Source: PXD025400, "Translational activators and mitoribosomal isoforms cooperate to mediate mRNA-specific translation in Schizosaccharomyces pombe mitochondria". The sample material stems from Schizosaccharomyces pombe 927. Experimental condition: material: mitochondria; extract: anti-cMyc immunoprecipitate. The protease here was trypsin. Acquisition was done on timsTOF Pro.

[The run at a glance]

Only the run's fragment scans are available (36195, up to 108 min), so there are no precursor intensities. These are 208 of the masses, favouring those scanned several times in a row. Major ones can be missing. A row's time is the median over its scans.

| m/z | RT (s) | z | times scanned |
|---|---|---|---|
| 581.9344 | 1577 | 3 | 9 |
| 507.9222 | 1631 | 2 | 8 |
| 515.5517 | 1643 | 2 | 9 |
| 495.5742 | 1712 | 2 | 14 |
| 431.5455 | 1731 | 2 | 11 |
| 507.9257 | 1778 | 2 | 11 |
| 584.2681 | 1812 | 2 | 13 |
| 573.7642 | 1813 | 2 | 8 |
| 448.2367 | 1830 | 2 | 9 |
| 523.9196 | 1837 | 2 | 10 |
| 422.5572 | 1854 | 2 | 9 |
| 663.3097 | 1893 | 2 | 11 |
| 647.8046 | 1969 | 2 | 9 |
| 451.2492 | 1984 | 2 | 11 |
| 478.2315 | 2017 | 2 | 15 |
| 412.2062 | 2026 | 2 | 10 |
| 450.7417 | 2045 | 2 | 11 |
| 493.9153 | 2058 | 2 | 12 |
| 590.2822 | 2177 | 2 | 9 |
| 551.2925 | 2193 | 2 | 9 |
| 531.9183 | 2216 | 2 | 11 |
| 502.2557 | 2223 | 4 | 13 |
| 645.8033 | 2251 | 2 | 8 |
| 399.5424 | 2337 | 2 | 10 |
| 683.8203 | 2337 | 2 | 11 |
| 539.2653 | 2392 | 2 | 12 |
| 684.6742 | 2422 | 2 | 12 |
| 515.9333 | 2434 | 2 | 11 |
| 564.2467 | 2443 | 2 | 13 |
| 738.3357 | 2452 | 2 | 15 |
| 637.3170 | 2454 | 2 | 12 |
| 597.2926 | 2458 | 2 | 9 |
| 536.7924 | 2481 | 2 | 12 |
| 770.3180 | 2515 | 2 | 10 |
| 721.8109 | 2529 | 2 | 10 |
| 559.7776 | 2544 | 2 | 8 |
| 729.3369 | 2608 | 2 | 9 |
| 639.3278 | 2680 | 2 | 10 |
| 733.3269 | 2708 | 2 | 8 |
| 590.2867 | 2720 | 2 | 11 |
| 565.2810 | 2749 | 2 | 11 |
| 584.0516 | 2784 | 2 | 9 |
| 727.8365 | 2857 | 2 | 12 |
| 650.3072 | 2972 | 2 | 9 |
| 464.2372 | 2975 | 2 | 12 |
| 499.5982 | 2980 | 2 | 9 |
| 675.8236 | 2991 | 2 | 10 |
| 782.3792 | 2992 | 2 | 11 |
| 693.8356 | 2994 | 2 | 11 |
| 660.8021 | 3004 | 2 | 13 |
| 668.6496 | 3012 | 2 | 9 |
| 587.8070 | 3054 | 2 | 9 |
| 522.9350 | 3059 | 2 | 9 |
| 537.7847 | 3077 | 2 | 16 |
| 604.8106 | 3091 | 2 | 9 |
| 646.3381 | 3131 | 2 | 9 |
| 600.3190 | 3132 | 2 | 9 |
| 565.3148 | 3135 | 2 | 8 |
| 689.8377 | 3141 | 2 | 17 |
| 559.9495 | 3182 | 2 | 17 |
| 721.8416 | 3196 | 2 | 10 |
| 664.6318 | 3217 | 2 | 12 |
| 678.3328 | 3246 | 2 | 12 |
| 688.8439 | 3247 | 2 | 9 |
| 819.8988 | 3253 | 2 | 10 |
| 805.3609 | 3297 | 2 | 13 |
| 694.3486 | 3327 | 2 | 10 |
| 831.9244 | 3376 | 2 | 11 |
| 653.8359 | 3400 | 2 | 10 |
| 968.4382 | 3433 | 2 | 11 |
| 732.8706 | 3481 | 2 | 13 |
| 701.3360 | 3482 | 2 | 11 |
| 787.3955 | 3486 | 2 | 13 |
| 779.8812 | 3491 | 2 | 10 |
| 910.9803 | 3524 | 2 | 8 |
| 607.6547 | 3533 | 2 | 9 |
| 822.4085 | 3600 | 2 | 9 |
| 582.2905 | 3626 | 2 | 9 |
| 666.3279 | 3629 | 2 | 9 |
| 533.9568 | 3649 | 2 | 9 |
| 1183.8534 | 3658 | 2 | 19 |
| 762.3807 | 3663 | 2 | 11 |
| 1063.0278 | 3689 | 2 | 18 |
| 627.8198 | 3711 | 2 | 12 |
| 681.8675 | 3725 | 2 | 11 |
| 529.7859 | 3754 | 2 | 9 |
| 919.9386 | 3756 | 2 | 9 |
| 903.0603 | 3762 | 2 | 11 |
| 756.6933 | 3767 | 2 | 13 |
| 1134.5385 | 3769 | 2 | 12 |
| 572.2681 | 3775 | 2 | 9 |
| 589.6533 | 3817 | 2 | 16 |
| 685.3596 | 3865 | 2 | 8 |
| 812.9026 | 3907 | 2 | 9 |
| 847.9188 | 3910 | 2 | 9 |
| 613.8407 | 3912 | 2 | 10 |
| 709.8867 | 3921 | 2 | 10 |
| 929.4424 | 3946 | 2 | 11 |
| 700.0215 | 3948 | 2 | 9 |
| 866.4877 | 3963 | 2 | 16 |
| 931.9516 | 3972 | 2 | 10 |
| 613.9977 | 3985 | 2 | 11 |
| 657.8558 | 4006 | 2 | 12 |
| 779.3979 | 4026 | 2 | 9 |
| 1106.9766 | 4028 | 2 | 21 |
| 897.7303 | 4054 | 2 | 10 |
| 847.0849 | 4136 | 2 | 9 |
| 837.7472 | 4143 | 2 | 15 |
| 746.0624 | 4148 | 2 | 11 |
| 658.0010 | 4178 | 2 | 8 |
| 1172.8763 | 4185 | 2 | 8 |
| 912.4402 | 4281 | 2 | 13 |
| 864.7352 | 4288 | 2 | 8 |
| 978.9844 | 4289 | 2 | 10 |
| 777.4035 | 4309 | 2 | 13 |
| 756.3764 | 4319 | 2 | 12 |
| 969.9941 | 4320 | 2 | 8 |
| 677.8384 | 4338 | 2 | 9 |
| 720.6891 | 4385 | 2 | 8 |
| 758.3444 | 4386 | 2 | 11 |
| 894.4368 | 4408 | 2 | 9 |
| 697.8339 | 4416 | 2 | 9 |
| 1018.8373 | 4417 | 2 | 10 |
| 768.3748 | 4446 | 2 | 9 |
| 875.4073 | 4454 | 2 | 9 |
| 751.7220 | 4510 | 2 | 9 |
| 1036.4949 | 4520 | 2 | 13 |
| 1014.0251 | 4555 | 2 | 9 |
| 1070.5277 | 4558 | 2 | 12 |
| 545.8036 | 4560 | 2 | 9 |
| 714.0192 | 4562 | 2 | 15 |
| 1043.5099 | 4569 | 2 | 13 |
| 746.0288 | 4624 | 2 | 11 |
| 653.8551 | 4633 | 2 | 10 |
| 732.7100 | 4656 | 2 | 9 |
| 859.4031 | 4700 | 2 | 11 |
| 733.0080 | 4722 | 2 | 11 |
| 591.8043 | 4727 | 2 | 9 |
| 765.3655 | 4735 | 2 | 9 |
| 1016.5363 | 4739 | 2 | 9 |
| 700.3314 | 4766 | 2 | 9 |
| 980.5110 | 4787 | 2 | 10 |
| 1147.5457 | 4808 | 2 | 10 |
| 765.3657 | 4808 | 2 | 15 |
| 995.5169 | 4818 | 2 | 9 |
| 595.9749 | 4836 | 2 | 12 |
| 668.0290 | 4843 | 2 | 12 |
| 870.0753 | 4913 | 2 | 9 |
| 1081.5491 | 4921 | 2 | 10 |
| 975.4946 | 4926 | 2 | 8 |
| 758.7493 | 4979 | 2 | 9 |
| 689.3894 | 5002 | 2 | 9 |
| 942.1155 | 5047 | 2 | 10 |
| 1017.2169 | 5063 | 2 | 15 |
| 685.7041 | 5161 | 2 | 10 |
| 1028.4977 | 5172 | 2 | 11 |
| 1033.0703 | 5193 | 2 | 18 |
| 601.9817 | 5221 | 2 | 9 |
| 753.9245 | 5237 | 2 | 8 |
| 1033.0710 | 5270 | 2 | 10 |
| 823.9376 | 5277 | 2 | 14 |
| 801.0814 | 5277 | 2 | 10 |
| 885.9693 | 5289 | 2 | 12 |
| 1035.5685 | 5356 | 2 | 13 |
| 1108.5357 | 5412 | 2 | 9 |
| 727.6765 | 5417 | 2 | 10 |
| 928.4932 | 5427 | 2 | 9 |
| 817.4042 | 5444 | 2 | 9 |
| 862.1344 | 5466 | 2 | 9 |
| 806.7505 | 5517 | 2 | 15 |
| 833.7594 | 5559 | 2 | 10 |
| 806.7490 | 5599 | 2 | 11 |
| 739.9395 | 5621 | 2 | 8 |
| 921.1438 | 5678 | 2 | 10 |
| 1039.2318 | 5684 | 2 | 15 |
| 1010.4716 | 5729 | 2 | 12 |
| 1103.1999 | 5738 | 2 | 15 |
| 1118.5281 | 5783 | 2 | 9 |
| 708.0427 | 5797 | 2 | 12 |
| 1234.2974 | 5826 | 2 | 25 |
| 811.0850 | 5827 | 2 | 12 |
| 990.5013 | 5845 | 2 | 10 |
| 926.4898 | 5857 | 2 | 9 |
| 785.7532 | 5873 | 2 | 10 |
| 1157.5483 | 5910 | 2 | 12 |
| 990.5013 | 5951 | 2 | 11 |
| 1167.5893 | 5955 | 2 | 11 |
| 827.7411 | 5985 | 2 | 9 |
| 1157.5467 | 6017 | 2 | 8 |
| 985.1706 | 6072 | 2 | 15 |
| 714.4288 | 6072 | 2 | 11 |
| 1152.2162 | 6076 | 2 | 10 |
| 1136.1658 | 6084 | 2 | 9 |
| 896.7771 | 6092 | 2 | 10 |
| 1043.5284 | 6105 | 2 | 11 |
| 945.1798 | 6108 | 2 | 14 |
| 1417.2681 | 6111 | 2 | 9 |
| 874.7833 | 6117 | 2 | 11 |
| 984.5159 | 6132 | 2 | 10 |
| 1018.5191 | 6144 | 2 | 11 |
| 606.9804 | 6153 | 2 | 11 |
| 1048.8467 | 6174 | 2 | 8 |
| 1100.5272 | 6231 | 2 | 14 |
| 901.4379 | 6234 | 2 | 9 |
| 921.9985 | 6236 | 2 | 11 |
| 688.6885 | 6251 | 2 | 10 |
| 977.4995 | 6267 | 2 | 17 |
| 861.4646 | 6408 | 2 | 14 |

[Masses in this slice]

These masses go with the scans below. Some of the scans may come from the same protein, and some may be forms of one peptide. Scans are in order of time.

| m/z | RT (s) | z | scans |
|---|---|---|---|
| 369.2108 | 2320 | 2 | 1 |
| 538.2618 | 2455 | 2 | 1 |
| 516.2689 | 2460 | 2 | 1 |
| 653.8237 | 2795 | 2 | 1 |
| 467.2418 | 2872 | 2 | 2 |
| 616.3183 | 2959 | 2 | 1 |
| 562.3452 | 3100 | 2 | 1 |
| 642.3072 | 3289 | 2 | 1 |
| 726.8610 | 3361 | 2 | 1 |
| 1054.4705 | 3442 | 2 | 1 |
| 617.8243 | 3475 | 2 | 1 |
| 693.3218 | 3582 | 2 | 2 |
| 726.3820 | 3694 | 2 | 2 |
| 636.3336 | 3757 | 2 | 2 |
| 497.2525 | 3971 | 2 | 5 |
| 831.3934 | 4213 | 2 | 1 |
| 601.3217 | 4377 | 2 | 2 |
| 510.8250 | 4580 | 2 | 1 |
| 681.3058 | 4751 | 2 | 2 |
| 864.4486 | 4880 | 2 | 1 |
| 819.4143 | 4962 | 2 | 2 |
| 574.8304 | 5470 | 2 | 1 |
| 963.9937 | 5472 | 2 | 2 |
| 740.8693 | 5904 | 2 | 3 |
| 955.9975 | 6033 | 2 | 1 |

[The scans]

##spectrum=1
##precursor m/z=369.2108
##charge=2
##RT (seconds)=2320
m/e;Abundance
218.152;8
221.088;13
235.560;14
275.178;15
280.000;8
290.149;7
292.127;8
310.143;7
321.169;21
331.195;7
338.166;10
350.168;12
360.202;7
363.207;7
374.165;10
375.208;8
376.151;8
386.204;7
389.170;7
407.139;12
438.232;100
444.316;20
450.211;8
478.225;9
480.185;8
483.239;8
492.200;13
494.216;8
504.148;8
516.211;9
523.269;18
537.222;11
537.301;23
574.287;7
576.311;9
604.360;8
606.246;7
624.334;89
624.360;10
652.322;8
Assigned peaks:
218.152 y_2+
292.127 int. YGA
360.202 p-H2O++
438.232 y_4+
537.301 y_5+
624.334 y_6+
Putative IDs: {"LSVYGAK": "75%", "something else": "25%"}

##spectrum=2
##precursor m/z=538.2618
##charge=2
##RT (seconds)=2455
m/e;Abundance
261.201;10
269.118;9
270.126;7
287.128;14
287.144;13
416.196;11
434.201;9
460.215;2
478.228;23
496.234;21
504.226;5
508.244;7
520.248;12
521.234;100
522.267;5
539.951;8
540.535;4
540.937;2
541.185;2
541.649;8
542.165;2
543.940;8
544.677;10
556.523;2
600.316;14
Assigned peaks: no assignments
Putative IDs: no confident match

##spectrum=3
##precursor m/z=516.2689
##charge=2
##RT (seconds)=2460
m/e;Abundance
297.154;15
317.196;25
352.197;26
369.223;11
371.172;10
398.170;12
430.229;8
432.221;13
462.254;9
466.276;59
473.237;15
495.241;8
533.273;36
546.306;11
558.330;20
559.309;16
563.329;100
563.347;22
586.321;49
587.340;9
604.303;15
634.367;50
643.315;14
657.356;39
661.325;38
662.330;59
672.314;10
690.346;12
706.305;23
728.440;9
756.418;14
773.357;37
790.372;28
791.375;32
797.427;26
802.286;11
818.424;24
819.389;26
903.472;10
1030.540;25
Assigned peaks:
352.197 y_3-NH3+
369.223 y_3+
398.170 b_3+
466.276 y_4+
546.306 y_5-NH3+
563.329 y_5+
634.367 y_6+
797.427 y_7+
Putative IDs: {"AYYAPPPPR": "99%"}

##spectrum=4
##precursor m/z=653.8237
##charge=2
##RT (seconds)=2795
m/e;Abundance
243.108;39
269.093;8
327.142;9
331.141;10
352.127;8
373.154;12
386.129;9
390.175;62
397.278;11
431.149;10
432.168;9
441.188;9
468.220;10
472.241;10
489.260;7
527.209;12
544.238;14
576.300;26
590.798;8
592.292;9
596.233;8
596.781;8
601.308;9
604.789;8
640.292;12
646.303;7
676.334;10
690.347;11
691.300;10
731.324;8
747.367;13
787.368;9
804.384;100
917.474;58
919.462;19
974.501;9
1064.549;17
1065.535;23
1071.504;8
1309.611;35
Assigned peaks:
243.108 b_2+
373.154 b_3-NH3+
390.175 b_3+
472.241 y_4-NH3+
489.260 y_4+
576.300 y_5+
690.347 y_6+
747.367 y_7+
787.368 y_8-NH3+
804.384 y_8+
917.474 y_9+
1064.549 y_10+
Putative IDs: {"NQFIGGNSDLNK": "99%"}

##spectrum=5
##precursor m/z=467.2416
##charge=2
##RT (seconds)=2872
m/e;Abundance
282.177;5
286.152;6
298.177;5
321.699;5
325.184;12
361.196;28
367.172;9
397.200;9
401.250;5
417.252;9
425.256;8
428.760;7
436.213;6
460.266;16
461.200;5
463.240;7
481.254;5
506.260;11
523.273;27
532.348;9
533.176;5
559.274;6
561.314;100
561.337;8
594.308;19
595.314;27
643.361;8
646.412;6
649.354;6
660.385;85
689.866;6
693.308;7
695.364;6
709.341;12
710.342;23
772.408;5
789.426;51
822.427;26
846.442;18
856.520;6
Assigned peaks:
286.152 int. VW
361.196 y_2+
460.266 y_3+
561.314 y_4+
643.361 y_5-NH3+
660.385 y_5+
772.408 y_6-NH3+
789.426 y_6+
846.442 y_7+
Putative IDs: {"SGEVTVWR": "99%"}

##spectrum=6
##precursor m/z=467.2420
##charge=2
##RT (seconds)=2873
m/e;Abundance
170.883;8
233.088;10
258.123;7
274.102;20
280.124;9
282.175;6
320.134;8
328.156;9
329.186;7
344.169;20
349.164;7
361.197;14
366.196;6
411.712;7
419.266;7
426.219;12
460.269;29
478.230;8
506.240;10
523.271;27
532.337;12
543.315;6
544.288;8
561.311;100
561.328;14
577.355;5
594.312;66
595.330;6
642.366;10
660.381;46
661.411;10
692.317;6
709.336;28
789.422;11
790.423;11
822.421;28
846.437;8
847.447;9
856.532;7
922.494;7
The same precursor as scan 5 and at about the same time. Recurring here: scan 5's y_2+, y_3+, y_4+, y_5+, y_6+ and y_7+.
Assigned peaks:
274.102 b_3+
344.169 y_2-NH3+
361.197 y_2+
460.269 y_3+
544.288 y_4-NH3+
561.311 y_4+
642.366 y_5-H2O+
660.381 y_5+
789.422 y_6+
846.437 y_7+
Putative IDs: {"SGEVTVWR": "99%"}

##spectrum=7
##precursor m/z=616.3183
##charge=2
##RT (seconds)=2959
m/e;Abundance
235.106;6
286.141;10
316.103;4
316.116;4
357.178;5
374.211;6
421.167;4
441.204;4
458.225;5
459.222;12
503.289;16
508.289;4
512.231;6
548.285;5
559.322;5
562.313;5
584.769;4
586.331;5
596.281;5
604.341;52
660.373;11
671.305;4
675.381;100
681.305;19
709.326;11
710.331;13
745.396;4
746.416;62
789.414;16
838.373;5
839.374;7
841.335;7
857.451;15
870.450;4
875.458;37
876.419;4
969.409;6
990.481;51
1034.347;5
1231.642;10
Assigned peaks:
286.141 int. GLD
316.116 int. DEA
357.178 b_4+
503.289 y_4+
586.331 y_5-H2O+
604.341 y_5+
675.381 y_6+
746.416 y_7+
857.451 y_8-H2O+
875.458 y_8+
990.481 y_9+
Putative IDs: {"AGLDEAATSQIR": "99%"}

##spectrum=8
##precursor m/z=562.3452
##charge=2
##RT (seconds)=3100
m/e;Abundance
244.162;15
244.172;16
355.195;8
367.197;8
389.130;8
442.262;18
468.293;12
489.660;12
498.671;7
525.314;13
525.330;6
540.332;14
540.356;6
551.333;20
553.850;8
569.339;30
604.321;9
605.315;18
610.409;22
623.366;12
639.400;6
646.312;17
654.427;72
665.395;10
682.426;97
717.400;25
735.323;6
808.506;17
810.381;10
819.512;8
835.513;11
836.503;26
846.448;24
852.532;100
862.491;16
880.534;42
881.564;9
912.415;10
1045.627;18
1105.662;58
Assigned peaks:
244.162 y_2+
442.262 y_4+
468.293 b_4+
551.333 b_5-H2O+
569.339 b_5+
654.427 a_6+
665.395 b_6-NH3+
682.426 b_6+
852.532 y_8-H2O+
880.534 b_8+
Putative IDs: {"RPTLTIPTPK": "90%"}

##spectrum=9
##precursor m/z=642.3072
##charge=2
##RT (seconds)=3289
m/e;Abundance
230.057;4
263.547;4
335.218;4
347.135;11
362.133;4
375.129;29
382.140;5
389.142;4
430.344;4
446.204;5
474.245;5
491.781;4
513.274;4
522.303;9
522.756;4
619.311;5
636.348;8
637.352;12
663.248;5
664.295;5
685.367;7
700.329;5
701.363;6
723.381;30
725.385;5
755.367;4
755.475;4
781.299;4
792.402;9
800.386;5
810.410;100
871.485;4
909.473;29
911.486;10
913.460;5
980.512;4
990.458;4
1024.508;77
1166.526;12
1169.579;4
Assigned peaks:
347.135 a_3+
375.129 b_3+
522.303 y_4+
619.311 y_5-NH3+
636.348 y_5+
723.381 y_6+
792.402 y_7-H2O+
810.410 y_7+
909.473 y_8+
1024.508 y_9+
1166.526 y_10-H2O+
Putative IDs: {"VC[+57.0215]DVSSNFISR": "99%"}

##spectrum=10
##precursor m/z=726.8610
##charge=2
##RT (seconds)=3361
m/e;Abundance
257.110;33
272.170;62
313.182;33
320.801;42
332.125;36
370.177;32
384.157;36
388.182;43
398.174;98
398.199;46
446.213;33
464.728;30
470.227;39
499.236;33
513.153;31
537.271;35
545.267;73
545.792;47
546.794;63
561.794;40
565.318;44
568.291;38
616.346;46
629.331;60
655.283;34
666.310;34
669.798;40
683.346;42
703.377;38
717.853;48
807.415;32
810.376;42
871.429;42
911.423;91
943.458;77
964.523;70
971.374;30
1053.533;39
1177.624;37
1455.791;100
Assigned peaks:
717.853 p-H2O++
810.376 y_7+
911.423 y_8+
Putative IDs: {"QGSGIVTSAESNFR": "60%", "something else": "40%"}

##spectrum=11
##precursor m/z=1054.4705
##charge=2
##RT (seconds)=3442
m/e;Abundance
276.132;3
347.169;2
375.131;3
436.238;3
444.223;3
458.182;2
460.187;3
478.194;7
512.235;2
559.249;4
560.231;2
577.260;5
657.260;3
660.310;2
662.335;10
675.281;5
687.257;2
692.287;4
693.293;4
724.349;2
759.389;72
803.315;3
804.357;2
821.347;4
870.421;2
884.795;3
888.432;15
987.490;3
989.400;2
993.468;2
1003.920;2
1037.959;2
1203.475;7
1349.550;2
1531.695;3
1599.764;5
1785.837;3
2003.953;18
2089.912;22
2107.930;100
Assigned peaks:
276.132 b_2+
436.238 y_4+
460.187 b_4-H2O+
478.194 b_4+
512.235 int. PPEST
559.249 b_5-H2O+
560.231 b_5-NH3+
577.260 b_5+
662.335 y_6+
692.287 b_6+
759.389 y_7+
803.315 b_7-H2O+
870.421 y_8-H2O+
888.432 y_8+
987.490 y_9+
1203.475 b_11-NH3+
1349.550 b_12+
2107.930 p+
Putative IDs: {"QFDSVDENADVEPPESTTK": "99%"}

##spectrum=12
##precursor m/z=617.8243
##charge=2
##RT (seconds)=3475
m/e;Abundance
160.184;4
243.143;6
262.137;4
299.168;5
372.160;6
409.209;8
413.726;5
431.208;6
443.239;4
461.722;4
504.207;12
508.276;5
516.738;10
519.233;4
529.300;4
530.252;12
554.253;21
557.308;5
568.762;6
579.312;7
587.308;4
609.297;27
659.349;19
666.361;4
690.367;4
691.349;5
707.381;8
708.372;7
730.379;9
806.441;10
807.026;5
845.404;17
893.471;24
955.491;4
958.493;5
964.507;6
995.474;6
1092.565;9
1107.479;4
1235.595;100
Assigned peaks:
262.137 y_2+
299.168 int. VQA
409.209 y_3+
508.276 y_4+
579.312 y_5+
806.441 y_7+
893.471 y_8+
955.491 b_11-H2O+
964.507 y_9+
1092.565 y_11+
Putative IDs: {"AAGAASVQAVFDK": "99%"}

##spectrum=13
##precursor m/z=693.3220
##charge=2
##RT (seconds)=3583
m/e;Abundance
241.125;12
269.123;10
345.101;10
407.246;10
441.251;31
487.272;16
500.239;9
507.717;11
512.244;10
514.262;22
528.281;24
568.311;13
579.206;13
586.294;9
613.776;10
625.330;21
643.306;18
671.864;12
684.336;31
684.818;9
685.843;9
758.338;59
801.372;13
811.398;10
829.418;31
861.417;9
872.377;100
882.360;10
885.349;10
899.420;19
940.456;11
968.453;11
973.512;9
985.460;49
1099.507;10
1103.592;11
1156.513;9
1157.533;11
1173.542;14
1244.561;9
Assigned peaks:
269.123 b_4-H2O+
345.101 int. NDD
441.251 y_3+
514.262 b_6+
528.281 y_4+
613.776 y_11-NH3++
643.306 y_5+
758.338 y_6+
872.377 y_7+
985.460 y_8+
1099.507 y_9+
1156.513 y_10+
Putative IDs: {"AASGNINDDSFFK": "99%"}

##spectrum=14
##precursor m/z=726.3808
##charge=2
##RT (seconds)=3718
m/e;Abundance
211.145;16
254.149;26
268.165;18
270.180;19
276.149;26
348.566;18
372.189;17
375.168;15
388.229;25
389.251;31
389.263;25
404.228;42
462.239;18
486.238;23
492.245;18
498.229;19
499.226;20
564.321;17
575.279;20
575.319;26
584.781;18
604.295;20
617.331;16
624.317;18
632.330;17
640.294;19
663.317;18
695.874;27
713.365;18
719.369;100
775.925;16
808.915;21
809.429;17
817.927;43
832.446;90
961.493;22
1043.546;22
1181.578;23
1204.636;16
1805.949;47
Assigned peaks:
254.149 b_3-H2O+
404.228 y_3+
632.330 y_5+
719.369 y_6+
832.446 y_7+
Putative IDs: {"ASLYNAISVEQTR": "90%"}

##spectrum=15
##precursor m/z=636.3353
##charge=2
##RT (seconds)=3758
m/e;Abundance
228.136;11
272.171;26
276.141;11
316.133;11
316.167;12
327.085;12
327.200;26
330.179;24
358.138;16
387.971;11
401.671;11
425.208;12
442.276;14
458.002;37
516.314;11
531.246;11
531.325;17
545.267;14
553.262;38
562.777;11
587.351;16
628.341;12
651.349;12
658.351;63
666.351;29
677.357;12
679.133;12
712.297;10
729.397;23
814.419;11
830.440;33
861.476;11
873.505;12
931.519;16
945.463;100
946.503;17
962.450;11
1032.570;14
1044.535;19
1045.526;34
Assigned peaks:
228.136 b_2+
272.171 y_2+
327.200 b_3+
425.208 b_4-NH3+
545.267 y_5+
658.351 y_6+
729.397 y_7+
830.440 y_8+
945.463 y_9+
1044.535 y_10+
Putative IDs: {"NLVDTALASDPR": "99%"}

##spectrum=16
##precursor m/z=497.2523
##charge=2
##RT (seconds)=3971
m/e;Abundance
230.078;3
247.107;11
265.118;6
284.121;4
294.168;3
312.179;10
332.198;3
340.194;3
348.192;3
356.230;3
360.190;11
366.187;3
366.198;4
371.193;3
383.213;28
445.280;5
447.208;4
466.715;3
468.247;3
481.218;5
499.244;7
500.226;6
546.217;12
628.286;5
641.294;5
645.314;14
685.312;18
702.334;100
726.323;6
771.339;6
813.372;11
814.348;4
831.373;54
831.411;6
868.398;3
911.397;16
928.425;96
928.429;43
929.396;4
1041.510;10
Assigned peaks: no assignments
Putative IDs: {"DFTLLNDR": "45%", "something else": "55%"}

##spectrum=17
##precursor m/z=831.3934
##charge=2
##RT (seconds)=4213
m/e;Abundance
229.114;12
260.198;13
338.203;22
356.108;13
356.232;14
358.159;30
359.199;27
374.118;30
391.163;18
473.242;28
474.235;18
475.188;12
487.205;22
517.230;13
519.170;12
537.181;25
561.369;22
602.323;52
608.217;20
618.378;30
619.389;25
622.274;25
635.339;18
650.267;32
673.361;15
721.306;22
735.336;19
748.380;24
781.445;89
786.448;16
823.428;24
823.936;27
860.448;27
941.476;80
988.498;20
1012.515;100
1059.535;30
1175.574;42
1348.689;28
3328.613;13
Assigned peaks:
229.114 b_2+
260.198 y_2+
356.108 int. DEE-H2O
358.159 b_3+
374.118 int. DEE
487.205 b_4+
537.181 int. DEEY
561.369 y_5+
618.378 y_6+
622.274 a_5+
650.267 b_5+
721.306 b_6+
781.445 y_7+
941.476 y_8+
1012.515 y_9+
1175.574 y_10+
Putative IDs: {"LDEEYAC[+57.0215]YGSTILK": "99%"}

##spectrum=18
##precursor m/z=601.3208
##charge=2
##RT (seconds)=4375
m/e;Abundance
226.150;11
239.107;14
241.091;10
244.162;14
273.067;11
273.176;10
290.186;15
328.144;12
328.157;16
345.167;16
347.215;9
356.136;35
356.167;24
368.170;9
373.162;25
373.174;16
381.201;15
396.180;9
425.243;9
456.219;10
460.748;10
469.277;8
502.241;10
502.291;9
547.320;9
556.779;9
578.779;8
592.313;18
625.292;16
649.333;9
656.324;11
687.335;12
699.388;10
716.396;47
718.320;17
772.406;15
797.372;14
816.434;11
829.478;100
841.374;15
Assigned peaks:
244.162 y_2+
345.167 a_2+
373.162 b_2+
592.313 p-H2O++
687.335 b_5+
716.396 y_7+
829.478 y_8+
Putative IDs: {"WWLNSTAVPK": "90%"}

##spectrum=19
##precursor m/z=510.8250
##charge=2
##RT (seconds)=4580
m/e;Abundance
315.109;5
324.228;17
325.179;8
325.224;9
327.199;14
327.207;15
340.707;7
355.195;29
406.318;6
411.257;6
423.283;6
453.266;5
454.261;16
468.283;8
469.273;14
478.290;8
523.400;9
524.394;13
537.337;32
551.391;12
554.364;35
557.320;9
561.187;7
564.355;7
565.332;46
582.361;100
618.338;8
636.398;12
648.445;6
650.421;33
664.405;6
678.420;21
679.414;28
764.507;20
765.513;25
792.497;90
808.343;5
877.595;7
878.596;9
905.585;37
Assigned peaks:
324.228 y_3-H2O+
325.224 b_3+
355.195 int. PSGI
469.273 b_5+
554.364 a_6+
564.355 b_6-H2O+
565.332 b_6-NH3+
582.361 b_6+
678.420 y_7-H2O+
679.414 b_7+
764.507 a_8+
792.497 b_8+
905.585 b_9+
Putative IDs: {"KVPSGIPLIP": "99%"}

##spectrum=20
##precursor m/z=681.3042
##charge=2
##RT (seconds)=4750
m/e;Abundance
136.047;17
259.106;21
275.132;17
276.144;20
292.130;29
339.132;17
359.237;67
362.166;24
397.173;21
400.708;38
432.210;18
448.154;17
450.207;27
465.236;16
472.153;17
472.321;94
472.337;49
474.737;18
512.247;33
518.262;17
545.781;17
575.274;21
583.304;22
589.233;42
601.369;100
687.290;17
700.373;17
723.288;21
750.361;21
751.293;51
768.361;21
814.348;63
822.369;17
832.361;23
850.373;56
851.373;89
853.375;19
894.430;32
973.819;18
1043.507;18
Assigned peaks:
448.154 b_5-H2O+
512.247 y_4+
687.290 b_8-CH4SO+
751.293 b_8+
822.369 a_9+
832.361 b_9-H2O+
850.373 b_9+
Putative IDs: {"GSM[+15.9949]SSADVVFFAQ": "60%", "something else": "40%"}

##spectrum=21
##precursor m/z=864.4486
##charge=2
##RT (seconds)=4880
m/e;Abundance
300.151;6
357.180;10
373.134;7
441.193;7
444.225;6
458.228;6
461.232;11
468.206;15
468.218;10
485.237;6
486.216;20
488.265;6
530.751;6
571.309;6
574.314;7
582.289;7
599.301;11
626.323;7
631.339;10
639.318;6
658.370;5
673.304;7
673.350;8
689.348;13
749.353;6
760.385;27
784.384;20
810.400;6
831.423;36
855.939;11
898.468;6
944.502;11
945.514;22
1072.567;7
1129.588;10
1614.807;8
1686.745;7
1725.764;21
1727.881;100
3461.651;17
Assigned peaks:
300.151 b_3+
357.180 b_4+
373.134 int. GEGE
458.228 a_5+
461.232 y_4+
468.206 b_5-H2O+
486.216 b_5+
571.309 a_6+
574.314 y_5+
599.301 b_6+
689.348 y_6+
760.385 y_7+
784.384 b_8+
831.423 y_8+
855.939 p-NH3++
944.502 y_9+
1072.567 y_10+
1129.588 y_11+
1614.807 y_16+
1727.881 p+
Putative IDs: {"LGEGELGQLAADINAEK": "99%"}

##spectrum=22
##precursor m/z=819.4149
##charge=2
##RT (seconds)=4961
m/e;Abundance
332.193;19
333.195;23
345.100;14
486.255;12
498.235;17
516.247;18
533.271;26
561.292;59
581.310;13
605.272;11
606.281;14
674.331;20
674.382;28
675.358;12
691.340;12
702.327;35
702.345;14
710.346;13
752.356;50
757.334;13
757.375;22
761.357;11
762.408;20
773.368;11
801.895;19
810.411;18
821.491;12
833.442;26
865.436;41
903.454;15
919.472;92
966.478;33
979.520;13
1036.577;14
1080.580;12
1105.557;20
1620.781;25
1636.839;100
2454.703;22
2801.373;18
Assigned peaks:
332.193 b_3+
486.255 y_4-H2O+
516.247 b_5-NH3+
533.271 b_5+
561.292 y_5+
674.382 y_6+
702.327 b_6-NH3+
710.346 y_13++
810.411 p-H2O++
919.472 y_9+
1105.557 y_10+
Putative IDs: {"AFLSNWSASLGEEVK": "90%"}

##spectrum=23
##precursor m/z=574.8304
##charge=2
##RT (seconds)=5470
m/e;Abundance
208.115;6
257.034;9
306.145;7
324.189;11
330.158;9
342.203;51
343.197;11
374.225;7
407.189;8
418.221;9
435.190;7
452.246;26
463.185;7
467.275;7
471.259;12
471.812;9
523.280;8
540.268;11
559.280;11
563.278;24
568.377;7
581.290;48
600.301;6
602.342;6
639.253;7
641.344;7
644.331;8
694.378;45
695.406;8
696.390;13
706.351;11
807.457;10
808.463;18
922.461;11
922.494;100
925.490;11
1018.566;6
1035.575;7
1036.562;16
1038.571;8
Assigned peaks:
306.145 int. SFA
324.189 b_3-H2O+
342.203 b_3+
435.190 int. ESFA
452.246 y_4+
563.278 y_5-H2O+
568.377 b_5+
581.290 y_5+
694.378 y_6+
807.457 y_7+
922.494 y_8+
1035.575 y_9+
Putative IDs: {"LIDLLESFAK": "99%"}

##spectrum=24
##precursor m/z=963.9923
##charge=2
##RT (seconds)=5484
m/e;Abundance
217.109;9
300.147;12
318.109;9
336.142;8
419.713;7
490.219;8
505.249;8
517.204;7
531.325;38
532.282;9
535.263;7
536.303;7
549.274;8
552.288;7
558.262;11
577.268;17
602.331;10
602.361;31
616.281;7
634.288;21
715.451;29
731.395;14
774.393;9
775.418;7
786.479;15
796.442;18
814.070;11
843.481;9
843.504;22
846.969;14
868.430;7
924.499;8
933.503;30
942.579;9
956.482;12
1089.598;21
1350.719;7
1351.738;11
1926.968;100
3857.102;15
Assigned peaks:
318.109 b_3-H2O+
531.325 y_5+
536.303 y_11-H2O++
549.274 a_6+
577.268 b_6+
602.361 y_6+
616.281 b_7-H2O+
634.288 b_7+
715.451 y_7+
786.479 y_8+
796.442 y_17++
843.504 y_9+
846.969 y_18++
942.579 y_10+
1089.598 y_11+
1350.719 y_14+
1926.968 p+
Putative IDs: {"SM[+15.9949]TAGLGGFM[+15.9949]VGALAGSVLR": "99%"}

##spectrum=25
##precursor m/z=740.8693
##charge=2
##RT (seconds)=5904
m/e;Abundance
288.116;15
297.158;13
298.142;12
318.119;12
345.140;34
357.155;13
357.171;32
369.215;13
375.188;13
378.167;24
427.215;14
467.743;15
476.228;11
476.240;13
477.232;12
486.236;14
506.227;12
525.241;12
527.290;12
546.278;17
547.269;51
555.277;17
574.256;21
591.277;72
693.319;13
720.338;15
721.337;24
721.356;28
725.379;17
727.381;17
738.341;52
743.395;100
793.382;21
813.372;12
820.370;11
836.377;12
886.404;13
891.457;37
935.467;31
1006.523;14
Assigned peaks:
297.158 b_3-H2O+
298.142 b_3-NH3+
345.140 int. TGEG
357.171 y_4-H2O+
369.215 int. PVAT
375.188 y_4+
378.167 int. TFE
476.240 y_5+
477.232 int. VTFE
547.269 y_6+
555.277 int. PVATGE
574.256 b_5-NH3+
591.277 b_5+
720.338 b_6-H2O+
725.379 y_8-H2O+
738.341 b_6+
743.395 y_8+
Putative IDs: {"NVTFEFPVATGEGL": "90%"}

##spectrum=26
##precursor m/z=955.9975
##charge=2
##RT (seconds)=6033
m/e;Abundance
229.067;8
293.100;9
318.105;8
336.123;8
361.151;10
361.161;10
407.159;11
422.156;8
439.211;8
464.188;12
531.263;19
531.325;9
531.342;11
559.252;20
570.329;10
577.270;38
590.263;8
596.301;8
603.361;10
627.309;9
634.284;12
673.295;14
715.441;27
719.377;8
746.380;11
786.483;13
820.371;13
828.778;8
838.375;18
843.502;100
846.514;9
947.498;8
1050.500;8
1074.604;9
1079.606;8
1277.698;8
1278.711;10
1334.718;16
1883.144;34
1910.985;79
Compared with scan 24, this peptide measures about 15.99 Da lighter. Shared peaks include scan 24's b_6+, b_7+, y_5+, y_7+, y_8+ and y_9+. Moved by the same mass: scan 24's y_14+ to 1334.718.
Assigned peaks:
336.123 b_3+
407.159 b_4+
464.188 b_5+
531.325 y_5+
559.252 b_6-H2O+
577.270 b_6+
627.309 b_8-CH4SO+
634.284 b_7+
673.295 b_8-H2O+
715.441 y_7+
786.483 y_8+
820.371 b_9-H2O+
838.375 b_9+
843.502 y_9+
1277.698 y_13+
1278.711 y_13+ 13C
1334.718 y_14+
1910.985 p+
Putative IDs: {"SM[+15.9949]TAGLGGFMVGALAGSVLR": "99%"}

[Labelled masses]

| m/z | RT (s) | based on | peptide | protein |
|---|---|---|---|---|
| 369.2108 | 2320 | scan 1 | LSVYGAK (uncertain) | SPAC4G9.15, if the peptide is right |
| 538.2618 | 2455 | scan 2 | unassigned | - |
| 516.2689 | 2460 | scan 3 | AYYAPPPPR | SPBC660.05 |
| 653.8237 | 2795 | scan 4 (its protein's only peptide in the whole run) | NQFIGGNSDLNK | grx2 (rests on one peptide) |
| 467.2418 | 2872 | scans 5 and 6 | SGEVTVWR | SPAC23A1.17 |
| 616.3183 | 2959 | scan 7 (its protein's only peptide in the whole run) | AGLDEAATSQIR | SPAC1687.07 (rests on one peptide) |
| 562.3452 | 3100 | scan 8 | RPTLTIPTPK | SPAC4G9.15 |
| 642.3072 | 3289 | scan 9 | VC[+57.0215]DVSSNFISR | SPAC1F12.07 |
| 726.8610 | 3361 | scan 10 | QGSGIVTSAESNFR (uncertain) | SPAC1F12.07, if the peptide is right |
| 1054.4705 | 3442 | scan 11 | QFDSVDENADVEPPESTTK | zuo1 |
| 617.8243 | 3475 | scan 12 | AAGAASVQAVFDK | zuo1 |
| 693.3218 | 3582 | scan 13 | AASGNINDDSFFK | zuo1 |
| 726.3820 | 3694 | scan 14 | ASLYNAISVEQTR | SPAC1F12.07 |
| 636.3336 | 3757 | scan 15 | NLVDTALASDPR | zuo1 |
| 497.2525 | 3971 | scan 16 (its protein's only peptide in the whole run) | DFTLLNDR (only a guess) | SPAC1B1.04c, if the peptide is right (rests on one peptide) |
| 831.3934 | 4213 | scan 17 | LDEEYAC[+57.0215]YGSTILK | SPAC23A1.17 |
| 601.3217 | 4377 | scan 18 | WWLNSTAVPK | SPAC23A1.17 |
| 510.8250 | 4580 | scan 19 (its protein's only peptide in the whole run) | KVPSGIPLIP | mam4 (rests on one peptide) |
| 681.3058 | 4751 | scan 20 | GSM[+15.9949]SSADVVFFAQ (uncertain) | zuo1, if the peptide is right |
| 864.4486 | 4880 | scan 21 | LGEGELGQLAADINAEK | zuo1 |
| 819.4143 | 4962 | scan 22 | AFLSNWSASLGEEVK | SPAC4G9.15 |
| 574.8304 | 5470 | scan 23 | LIDLLESFAK | SPAC1F12.07 |
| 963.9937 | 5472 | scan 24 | SM[+15.9949]TAGLGGFM[+15.9949]VGALAGSVLR | SPBC660.05 |
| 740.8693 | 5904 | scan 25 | NVTFEFPVATGEGL | rps7 |
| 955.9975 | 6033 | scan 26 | SM[+15.9949]TAGLGGFMVGALAGSVLR | SPBC660.05 |

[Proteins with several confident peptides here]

- Scans 3, 24 and 26: 2 peptides of WW domain-containing protein C660.05 (SPBC660.05, O94425). These scans cover residues 72-91 and 95-103 of its 143 residues.
- Scans 5, 6, 17 and 18: 3 peptides of SH3 domain-containing protein C23A1.17 (SPAC23A1.17, O42854). These scans cover residues 1375-1384, 1453-1466 and 1594-1601 of its 1611 residues.
- Scans 8 and 22: 2 peptides of Very-long-chain 3-oxoacyl-CoA reductase (SPAC4G9.15, Q10245). These scans cover residues 221-235 and 258-267 of its 341 residues. Scan 1 may belong here too.
- Scans 9, 14 and 23: 3 peptides of Putative phosphoserine aminotransferase (SPAC1F12.07, Q10349). These scans cover residues 189-199, 362-374 and 376-385 of its 389 residues. Scan 10 may belong here too.
- Scans 11, 12, 13, 15 and 21: 5 peptides of Zuotin (zuo1, Q9Y7I8). These scans cover residues 133-145, 162-180, 273-284 and 392-421 of its 442 residues. Scan 20 may belong here too.